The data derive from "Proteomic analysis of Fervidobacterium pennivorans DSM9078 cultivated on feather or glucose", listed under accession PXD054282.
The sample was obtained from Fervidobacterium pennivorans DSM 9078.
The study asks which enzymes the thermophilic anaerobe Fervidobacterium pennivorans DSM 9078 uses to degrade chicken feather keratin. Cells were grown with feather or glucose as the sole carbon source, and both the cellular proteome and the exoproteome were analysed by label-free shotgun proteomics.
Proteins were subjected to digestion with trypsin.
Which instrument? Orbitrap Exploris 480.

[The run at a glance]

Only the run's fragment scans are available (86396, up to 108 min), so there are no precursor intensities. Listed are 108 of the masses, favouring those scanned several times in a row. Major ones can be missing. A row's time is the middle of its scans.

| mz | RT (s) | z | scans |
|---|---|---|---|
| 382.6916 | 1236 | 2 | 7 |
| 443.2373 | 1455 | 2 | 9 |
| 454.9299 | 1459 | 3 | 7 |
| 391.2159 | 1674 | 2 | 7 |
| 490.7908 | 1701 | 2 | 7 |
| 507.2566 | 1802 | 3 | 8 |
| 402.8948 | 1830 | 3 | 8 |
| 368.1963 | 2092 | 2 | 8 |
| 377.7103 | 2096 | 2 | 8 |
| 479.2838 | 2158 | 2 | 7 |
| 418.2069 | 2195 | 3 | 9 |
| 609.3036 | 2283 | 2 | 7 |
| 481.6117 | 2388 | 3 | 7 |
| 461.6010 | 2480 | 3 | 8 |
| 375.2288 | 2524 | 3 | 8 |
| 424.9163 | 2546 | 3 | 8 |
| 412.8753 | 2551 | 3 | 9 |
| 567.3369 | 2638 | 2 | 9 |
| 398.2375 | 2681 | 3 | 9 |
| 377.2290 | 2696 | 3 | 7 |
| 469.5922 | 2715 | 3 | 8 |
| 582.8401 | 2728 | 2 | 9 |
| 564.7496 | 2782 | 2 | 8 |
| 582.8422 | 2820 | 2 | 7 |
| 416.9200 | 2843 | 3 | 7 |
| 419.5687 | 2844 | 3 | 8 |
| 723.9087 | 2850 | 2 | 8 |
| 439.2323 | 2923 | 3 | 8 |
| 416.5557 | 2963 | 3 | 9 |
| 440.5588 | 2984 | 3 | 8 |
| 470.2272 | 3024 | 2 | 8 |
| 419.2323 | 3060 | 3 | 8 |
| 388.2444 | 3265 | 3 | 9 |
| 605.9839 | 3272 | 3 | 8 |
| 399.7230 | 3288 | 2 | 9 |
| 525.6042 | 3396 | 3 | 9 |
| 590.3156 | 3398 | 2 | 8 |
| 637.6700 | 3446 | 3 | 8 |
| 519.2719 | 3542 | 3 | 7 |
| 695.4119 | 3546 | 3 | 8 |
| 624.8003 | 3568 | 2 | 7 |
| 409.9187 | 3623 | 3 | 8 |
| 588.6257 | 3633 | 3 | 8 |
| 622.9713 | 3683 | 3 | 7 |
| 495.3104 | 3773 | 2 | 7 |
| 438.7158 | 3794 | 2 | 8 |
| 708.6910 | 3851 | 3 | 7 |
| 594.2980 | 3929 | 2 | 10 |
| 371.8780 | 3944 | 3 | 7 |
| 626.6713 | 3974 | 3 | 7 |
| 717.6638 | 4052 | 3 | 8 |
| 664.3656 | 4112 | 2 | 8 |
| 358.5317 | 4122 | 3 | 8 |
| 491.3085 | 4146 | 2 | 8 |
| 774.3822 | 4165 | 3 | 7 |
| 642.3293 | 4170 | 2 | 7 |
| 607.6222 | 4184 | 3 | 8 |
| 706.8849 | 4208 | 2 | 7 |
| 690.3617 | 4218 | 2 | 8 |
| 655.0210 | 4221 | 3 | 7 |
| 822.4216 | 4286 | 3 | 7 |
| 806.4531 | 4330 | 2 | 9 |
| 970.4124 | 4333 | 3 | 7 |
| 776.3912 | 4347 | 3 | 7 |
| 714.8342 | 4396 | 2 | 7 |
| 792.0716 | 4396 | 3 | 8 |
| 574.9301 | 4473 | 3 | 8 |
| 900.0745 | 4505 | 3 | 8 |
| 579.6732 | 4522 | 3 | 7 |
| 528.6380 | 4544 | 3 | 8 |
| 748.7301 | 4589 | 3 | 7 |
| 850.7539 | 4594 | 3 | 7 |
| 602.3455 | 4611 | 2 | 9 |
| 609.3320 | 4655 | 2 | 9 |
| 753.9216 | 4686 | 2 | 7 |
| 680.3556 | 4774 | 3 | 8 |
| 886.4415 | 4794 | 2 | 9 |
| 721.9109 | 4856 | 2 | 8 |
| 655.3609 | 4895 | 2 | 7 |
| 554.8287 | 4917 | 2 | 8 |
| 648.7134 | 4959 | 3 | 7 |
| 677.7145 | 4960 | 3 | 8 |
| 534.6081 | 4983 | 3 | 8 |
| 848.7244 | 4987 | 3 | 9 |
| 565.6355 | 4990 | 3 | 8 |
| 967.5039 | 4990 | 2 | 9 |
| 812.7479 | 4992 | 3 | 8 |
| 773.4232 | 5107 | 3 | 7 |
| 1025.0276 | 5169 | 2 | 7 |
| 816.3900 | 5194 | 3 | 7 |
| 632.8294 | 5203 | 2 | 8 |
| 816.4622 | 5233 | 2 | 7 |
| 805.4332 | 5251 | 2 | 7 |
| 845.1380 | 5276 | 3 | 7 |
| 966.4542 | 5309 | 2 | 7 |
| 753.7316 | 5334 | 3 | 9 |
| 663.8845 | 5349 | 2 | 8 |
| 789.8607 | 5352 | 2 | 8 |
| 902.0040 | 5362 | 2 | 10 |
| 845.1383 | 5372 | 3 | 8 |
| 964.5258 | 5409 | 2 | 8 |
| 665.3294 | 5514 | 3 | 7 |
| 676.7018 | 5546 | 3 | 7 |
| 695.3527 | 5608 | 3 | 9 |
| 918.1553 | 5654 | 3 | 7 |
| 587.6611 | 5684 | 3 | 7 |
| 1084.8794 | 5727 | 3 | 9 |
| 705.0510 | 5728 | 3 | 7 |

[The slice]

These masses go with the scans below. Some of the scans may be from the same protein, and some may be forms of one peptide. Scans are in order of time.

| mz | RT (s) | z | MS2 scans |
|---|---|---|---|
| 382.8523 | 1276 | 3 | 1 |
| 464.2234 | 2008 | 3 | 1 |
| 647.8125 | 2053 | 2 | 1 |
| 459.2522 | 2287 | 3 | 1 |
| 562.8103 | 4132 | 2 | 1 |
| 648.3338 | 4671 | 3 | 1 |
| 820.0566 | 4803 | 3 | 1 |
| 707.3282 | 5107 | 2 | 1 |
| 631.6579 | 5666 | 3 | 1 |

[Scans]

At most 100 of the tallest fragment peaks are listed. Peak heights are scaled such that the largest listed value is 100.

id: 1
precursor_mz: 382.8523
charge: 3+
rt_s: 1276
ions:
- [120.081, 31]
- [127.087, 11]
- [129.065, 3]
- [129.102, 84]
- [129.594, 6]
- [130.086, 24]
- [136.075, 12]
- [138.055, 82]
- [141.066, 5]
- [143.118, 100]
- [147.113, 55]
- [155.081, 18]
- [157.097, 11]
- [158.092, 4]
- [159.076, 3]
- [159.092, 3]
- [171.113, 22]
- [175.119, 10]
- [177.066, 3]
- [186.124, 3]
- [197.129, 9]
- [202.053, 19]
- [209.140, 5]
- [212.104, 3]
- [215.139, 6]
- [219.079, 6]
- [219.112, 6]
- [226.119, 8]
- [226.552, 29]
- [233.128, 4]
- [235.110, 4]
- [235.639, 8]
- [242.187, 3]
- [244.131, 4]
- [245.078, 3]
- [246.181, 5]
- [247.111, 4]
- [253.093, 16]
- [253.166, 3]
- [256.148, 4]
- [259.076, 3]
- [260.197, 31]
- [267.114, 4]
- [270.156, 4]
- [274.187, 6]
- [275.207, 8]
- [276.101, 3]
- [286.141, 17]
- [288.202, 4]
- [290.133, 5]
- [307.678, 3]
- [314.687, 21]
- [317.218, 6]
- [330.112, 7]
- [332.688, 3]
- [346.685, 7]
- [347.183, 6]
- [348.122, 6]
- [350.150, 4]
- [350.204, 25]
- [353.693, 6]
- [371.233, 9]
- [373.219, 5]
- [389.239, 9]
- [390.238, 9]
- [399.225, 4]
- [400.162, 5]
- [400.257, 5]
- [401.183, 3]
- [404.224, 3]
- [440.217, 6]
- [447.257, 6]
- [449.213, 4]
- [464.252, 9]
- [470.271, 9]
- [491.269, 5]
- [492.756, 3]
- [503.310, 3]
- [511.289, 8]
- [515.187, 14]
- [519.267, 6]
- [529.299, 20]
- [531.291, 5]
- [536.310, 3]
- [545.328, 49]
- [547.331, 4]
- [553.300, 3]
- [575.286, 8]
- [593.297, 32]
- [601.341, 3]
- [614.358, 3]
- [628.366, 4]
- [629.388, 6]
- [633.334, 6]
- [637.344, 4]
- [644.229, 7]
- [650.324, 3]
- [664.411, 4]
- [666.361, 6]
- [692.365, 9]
Peptide candidates:
1. HDFDELDKK - 99%
Protein: tRNA (guanine-N(1)-)-methyltransferase (trmD, H9UBZ3)
Labelled peaks:
120.081	imm. F
129.102	y1-H2O
129.594	y2-NH3²⁺
130.086	y1-NH3
147.113	y1
253.093	b2
275.207	y2
307.678	y5-H2O²⁺
390.238	y3
400.162	b3
503.310	y4
515.187	b4
614.358	y5-H2O
644.229	b5
Likely co-fragmented peptide: AM[Oxidation]GVELK [z=2] - b2 219.079, y2 260.197, b3 276.101, y3 389.239, y5 545.328, y6 692.365

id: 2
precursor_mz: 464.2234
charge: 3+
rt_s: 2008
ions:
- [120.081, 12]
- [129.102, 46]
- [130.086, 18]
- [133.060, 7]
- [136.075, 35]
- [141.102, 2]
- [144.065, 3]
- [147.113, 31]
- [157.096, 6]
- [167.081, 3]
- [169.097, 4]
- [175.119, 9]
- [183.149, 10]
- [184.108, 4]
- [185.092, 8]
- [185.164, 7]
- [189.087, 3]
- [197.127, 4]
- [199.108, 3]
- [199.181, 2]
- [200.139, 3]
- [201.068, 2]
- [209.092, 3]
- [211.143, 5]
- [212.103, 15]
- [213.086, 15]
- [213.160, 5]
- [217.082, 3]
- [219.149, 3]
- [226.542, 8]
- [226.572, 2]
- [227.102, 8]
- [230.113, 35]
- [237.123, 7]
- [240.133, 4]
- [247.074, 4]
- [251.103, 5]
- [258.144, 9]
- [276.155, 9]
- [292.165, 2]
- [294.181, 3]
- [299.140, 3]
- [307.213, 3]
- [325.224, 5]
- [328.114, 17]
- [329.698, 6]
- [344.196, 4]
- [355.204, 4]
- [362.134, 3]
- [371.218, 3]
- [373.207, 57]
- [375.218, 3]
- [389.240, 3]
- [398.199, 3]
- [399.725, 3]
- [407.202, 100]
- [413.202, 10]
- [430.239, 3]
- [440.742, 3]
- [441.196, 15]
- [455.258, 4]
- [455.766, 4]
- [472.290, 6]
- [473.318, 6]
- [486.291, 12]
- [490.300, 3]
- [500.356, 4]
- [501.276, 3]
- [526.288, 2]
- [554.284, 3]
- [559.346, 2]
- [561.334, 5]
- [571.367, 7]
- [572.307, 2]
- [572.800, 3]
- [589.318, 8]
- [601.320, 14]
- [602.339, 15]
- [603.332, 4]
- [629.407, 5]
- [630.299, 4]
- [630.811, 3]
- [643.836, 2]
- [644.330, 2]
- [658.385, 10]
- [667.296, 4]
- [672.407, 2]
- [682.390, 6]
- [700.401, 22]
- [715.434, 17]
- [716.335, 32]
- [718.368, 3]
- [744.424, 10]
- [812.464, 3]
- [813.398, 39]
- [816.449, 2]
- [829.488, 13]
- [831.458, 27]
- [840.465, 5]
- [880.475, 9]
Peptide candidates:
1. MDTYYKAEIEK - 99%
Protein: Geranylgeranyl pyrophosphate synthase (Ferpe_0212, H9UA20)
Labelled peaks:
129.102	y1-H2O
130.086	y1-NH3
136.075	imm. Y
147.113	y1
247.074	b2
258.144	y2-H2O
276.155	y2
389.240	y3
440.742	y7²⁺
572.800	y9²⁺
589.318	y5
880.475	y7
Likely co-fragmented peptide: LPDDIPEK [z=2] - b2 211.143, y3 373.207, b4 441.196, y4 486.291, b5 554.284, y5 601.320, y7 813.398

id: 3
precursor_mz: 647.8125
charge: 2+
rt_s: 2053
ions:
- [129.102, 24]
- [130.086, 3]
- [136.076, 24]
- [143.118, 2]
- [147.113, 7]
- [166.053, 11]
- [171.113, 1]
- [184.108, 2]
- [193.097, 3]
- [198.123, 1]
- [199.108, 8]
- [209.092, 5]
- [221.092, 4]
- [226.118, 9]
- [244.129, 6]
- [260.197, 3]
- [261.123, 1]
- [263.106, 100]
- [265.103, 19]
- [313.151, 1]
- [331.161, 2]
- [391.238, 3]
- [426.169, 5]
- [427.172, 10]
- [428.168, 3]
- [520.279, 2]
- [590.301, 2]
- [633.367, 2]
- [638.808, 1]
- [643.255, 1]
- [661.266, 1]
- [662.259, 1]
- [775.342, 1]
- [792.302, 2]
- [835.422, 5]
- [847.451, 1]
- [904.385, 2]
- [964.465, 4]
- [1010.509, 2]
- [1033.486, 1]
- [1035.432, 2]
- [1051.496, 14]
Peptide candidates:
1. DKSESDIEMIK - 99%
Protein: Geranylgeranyl pyrophosphate synthase (Ferpe_0212, H9UA20)
Labelled peaks:
129.102	y1-H2O
130.086	y1-NH3
147.113	y1
226.118	b2-H2O
244.129	b2
260.197	y2
313.151	b3-H2O
331.161	b3
391.238	y3
520.279	y4
590.301	y10²⁺
633.367	y5
638.808	p-H2O²⁺
662.259	b6
775.342	b7
835.422	y7
904.385	b8
964.465	y8
1033.486	y9-H2O
1035.432	b9
1051.496	y9

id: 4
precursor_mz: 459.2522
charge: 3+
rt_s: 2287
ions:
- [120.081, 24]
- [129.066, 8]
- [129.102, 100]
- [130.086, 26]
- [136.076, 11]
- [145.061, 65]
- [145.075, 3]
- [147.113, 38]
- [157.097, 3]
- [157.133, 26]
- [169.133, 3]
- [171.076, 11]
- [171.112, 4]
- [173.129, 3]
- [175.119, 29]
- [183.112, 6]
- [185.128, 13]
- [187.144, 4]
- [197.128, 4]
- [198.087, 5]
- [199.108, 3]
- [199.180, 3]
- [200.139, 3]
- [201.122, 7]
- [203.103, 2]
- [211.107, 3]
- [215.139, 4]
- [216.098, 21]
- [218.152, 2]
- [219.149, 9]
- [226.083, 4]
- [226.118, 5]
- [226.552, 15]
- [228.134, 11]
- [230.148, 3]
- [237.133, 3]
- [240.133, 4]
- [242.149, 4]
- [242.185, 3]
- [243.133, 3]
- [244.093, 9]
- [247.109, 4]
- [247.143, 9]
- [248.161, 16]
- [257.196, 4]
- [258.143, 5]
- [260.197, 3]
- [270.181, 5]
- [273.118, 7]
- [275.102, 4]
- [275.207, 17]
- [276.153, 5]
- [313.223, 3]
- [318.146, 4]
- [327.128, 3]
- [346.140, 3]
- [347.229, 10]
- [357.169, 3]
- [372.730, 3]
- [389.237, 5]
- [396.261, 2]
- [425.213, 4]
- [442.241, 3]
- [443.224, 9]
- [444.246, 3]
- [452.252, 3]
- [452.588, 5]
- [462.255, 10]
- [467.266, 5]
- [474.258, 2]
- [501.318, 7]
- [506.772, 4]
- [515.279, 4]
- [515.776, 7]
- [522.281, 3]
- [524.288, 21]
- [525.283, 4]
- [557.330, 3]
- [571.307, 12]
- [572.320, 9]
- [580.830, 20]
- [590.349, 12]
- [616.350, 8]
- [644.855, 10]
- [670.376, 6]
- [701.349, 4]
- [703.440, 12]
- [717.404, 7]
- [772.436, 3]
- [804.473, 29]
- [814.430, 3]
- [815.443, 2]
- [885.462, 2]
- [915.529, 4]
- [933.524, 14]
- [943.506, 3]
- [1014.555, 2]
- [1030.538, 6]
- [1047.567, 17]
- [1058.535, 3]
Peptide candidates:
1. SGALNETIKDVTK - 99%
Protein: Geranylgeranyl pyrophosphate synthase (Ferpe_0212, H9UA20)
Labelled peaks:
129.066	internal-GA
129.102	y1-H2O
130.086	y1-NH3
145.061	b2
147.113	y1
157.133	internal-AL-CO
173.129	internal-VT-CO
183.112	internal-VT-H2O
185.128	internal-AL
187.144	internal-TI-CO
197.128	internal-TI-H2O
198.087	b3-H2O
200.139	internal-LN-CO
201.122	internal-VT
215.139	internal-TI
216.098	b3
226.083	internal-NE-H2O
228.134	internal-LN
230.148	y2-H2O
242.149	internal-GAL
242.185	internal-IK
244.093	internal-NE
248.161	y2
347.229	y3
425.213	b5-H2O
443.224	b5
444.246	y4-H2O
462.255	y4
467.266	y8²⁺
515.279	y9-H2O²⁺
515.776	y9-NH3²⁺
524.288	y9²⁺
572.320	y10-NH3²⁺
580.830	y10²⁺
590.349	y5
616.350	y11²⁺
644.855	y12²⁺
703.440	y6
804.473	y7
933.524	y8
1030.538	y9-NH3
1047.567	y9

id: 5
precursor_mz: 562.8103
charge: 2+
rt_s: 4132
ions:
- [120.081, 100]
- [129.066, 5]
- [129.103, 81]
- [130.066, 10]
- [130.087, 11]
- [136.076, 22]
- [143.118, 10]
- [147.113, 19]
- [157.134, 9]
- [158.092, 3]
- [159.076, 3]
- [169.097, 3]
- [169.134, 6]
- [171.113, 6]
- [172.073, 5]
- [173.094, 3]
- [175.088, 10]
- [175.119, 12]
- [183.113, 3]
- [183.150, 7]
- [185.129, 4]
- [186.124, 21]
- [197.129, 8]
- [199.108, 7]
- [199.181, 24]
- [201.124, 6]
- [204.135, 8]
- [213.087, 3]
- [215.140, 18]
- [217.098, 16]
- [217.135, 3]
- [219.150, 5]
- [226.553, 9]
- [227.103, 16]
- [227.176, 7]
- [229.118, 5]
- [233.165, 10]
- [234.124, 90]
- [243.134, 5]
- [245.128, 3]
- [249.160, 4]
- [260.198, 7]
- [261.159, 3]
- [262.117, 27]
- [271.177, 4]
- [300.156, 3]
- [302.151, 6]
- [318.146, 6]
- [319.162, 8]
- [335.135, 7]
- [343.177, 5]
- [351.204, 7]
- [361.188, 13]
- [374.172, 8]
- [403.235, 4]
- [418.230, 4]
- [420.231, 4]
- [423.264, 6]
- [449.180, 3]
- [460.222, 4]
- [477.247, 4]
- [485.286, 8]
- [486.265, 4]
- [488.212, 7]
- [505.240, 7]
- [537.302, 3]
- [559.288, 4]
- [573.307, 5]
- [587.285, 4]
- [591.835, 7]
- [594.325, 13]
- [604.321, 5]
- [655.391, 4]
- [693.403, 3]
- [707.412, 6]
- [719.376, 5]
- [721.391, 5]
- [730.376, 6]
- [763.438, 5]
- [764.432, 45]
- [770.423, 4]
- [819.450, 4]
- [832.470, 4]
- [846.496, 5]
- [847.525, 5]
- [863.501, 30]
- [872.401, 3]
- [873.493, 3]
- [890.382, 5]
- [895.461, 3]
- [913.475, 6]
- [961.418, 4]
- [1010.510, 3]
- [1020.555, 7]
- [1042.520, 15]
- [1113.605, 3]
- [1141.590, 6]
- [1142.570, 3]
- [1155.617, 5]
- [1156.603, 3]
Peptide candidates:
1. NFVGLGNYIK - 99%
Protein: Permease component of ABC-type sugar transporter (Ferpe_1217, H9UCR2)
Labelled peaks:
120.081	imm. F
129.103	y1-H2O
130.087	y1-NH3
136.076	imm. Y
147.113	y1
234.124	a2
260.198	y2
262.117	b2
335.135	internal-GNY
343.177	b3-H2O
361.188	b3
423.264	y3
537.302	y4
594.325	y5
707.412	y6
764.432	y7
863.501	y8

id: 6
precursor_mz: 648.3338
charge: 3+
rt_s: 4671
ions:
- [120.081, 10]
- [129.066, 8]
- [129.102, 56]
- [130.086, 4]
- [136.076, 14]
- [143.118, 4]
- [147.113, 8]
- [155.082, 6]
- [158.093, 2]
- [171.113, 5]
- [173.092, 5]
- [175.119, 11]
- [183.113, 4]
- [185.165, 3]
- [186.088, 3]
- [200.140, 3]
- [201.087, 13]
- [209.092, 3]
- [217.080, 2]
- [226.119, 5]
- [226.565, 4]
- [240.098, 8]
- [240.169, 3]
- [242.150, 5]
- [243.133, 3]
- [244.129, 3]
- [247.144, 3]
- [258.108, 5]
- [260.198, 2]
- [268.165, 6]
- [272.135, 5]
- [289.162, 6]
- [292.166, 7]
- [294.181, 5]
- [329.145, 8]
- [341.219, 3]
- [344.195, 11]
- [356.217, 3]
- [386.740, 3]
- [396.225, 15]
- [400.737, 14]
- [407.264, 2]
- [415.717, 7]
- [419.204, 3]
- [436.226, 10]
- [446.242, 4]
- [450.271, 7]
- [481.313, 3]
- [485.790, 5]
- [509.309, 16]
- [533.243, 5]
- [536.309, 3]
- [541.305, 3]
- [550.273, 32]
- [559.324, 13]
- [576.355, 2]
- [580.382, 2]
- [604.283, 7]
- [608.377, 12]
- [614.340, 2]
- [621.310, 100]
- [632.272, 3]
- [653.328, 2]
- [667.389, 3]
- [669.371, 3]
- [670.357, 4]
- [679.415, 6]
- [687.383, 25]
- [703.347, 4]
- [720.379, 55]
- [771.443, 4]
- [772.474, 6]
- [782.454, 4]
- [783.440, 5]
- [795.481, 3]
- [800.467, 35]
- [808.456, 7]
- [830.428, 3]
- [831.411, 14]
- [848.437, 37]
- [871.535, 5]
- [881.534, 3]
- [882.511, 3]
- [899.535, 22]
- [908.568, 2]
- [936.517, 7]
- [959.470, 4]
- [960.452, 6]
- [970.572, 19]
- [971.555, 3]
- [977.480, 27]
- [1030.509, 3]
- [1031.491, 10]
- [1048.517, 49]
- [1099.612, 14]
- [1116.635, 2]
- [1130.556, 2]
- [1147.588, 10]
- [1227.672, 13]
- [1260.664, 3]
Against scan 3, the neutral mass is about 648.37 Da heavier. The peaks in common include that scan's b2, y1 and y2.
Peptide candidates:
1. DKSESDIEMIKLYMLK - 50%
Protein: Geranylgeranyl pyrophosphate synthase (Ferpe_0212, H9UA20), if the peptide is right
Labelled peaks:
129.102	y1-H2O
130.086	y1-NH3
136.076	imm. Y
147.113	y1
226.119	b2-H2O
244.129	b2
260.198	y2
667.389	y5
795.481	y6
908.568	y7

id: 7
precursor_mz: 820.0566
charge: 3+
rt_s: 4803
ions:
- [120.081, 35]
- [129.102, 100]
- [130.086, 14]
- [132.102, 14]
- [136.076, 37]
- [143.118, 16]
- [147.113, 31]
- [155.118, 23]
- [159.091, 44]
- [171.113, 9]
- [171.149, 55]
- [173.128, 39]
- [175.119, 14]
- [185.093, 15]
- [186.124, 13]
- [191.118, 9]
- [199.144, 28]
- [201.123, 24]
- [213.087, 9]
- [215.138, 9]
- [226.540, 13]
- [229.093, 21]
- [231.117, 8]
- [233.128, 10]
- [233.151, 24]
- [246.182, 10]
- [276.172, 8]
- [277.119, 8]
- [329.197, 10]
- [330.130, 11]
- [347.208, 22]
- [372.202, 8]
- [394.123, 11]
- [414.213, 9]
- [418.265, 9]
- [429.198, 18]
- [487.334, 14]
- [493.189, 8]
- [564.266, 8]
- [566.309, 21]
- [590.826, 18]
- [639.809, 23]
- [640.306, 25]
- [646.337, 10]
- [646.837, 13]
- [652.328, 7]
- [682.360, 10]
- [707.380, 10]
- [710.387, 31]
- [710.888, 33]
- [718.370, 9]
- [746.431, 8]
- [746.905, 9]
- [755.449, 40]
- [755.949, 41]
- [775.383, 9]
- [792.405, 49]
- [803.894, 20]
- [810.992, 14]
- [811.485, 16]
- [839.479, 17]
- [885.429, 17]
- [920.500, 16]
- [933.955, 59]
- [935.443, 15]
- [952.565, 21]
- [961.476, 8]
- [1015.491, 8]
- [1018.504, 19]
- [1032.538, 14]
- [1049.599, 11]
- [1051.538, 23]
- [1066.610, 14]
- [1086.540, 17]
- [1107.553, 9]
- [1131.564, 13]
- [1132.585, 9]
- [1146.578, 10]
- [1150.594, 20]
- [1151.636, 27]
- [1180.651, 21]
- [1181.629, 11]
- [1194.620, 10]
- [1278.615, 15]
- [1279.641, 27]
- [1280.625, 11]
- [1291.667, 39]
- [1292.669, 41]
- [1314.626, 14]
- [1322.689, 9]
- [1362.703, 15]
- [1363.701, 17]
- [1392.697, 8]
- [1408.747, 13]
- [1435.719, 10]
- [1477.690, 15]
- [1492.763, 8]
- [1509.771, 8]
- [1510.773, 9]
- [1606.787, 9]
Peptide candidates:
1. VVDDYPYGGGPGMVMKPEPFFR - 99%
Protein: tRNA (guanine-N(1)-)-methyltransferase (trmD, H9UBZ3)
Labelled peaks:
120.081	imm. F
136.076	imm. Y
171.149	a2
175.119	y1
199.144	b2
330.130	internal-VDD
394.123	internal-DDY
429.198	b4
493.189	internal-VDDY
566.309	y4
718.370	y12²⁺
775.383	y14²⁺
792.405	y6
803.894	y15²⁺
885.429	y16²⁺
920.500	y7
933.955	y17²⁺
1015.491	y18²⁺
1051.538	y8
1435.719	y12
1606.787	y15

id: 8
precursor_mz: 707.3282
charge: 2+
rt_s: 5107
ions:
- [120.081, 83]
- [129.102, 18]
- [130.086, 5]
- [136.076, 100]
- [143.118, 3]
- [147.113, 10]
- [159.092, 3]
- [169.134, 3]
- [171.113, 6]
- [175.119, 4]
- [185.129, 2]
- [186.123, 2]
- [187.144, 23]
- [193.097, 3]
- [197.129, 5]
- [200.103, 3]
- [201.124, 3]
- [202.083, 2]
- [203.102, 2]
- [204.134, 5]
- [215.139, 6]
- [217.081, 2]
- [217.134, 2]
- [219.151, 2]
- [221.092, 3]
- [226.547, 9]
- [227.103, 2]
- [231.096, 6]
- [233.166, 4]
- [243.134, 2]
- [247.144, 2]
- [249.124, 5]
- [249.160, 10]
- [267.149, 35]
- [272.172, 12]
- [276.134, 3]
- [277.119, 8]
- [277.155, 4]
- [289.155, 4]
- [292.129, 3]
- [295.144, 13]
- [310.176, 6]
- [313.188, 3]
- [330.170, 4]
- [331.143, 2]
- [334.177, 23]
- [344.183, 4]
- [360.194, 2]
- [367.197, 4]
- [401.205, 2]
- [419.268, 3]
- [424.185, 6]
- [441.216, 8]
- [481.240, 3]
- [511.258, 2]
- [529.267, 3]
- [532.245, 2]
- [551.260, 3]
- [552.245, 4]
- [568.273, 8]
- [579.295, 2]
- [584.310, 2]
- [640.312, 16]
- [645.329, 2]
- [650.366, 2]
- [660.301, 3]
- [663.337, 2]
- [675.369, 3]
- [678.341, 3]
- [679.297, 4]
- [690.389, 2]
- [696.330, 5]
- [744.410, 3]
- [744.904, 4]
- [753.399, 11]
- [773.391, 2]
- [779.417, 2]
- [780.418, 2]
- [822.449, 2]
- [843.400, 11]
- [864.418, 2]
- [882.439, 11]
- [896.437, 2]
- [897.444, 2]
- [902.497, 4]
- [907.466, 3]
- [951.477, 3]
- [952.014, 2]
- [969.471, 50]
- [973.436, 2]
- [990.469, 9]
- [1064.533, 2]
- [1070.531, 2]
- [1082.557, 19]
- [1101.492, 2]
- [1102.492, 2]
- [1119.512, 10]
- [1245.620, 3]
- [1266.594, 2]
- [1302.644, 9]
Peptide candidates:
1. FFEFFQSNYGK - 99%
Protein: tRNA (guanine-N(1)-)-methyltransferase (trmD, H9UBZ3)
Labelled peaks:
120.081	imm. F
129.102	y1-H2O
130.086	y1-NH3
136.076	imm. Y
147.113	y1
186.123	y2-H2O
193.097	internal-YG-CO
202.083	internal-SN
204.134	y2
221.092	internal-YG
249.124	internal-FE-CO
267.149	a2
276.134	internal-FQ
277.119	internal-FE
295.144	b2
367.197	y3
424.185	b3
481.240	y4
552.245	internal-EFFQ
568.273	y5
696.330	y6
843.400	y7
973.436	y8-NH3
990.469	y8
1101.492	y9-H2O
1102.492	y9-NH3
1119.512	y9
Likely co-fragmented peptide: VNIHDVTQYFGGLGTGEIAK [z=3] - y7 675.369, y10 902.497, b8 907.466, b9 1070.531

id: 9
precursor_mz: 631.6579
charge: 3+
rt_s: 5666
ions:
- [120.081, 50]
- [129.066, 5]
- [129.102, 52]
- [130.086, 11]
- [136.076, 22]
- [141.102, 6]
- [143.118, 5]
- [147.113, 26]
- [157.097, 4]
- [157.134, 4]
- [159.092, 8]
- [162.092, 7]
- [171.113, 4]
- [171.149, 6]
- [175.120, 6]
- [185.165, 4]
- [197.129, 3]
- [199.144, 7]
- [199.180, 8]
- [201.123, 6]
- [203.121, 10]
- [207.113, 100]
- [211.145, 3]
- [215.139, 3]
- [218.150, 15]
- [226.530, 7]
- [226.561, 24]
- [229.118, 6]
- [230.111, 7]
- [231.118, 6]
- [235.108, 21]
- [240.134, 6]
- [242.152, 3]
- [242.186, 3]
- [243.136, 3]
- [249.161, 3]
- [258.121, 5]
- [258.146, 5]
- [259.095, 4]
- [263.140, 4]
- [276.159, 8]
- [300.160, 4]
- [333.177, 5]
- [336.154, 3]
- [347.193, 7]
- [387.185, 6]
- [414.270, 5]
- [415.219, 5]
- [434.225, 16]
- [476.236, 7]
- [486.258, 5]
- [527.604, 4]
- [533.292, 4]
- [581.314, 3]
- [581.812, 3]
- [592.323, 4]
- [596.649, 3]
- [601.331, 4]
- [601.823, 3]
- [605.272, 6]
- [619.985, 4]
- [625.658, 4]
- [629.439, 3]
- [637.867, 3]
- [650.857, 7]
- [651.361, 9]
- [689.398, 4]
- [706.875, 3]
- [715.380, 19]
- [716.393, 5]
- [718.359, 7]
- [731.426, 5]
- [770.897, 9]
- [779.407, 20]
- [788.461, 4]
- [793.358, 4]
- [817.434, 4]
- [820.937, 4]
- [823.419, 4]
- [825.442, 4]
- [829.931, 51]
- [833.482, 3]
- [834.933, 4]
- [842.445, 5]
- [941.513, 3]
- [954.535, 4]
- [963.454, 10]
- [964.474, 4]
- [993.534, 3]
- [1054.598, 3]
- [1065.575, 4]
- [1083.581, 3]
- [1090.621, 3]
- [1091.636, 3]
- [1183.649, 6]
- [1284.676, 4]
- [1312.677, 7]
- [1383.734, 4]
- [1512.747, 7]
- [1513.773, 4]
Peptide candidates: unassigned

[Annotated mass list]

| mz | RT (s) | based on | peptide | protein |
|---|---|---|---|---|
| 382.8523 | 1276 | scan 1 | HDFDELDKK | trmD |
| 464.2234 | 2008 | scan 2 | MDTYYKAEIEK | Geranylgeranyl pyrophosphate synthase (H9UA20) |
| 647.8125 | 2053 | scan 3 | DKSESDIEMIK | Geranylgeranyl pyrophosphate synthase (H9UA20) |
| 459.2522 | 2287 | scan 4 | SGALNETIKDVTK | Geranylgeranyl pyrophosphate synthase (H9UA20) |
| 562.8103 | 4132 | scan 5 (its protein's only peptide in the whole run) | NFVGLGNYIK | Permease component of ABC-type sugar transporter (H9UCR2) (rests on one peptide) |
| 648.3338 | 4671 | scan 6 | DKSESDIEMIKLYMLK (uncertain) | Geranylgeranyl pyrophosphate synthase (H9UA20), if the peptide is right |
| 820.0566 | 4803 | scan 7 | VVDDYPYGGGPGMVMKPEPFFR | trmD |
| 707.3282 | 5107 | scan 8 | FFEFFQSNYGK | trmD |
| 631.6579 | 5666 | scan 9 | unknown | - |

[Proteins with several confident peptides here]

- Scans 1, 7 and 8: 3 peptides of tRNA (guanine-N(1)-)-methyltransferase (trmD, H9UBZ3). These scans cover residues 48-80 and 224-232 of its 246 residues.
- Scans 2, 3 and 4: 3 peptides of Geranylgeranyl pyrophosphate synthase (Ferpe_0212, H9UA20). These scans cover residues 295-305, 311-323 and 337-347 of its 360 residues. Scan 6 may belong here too.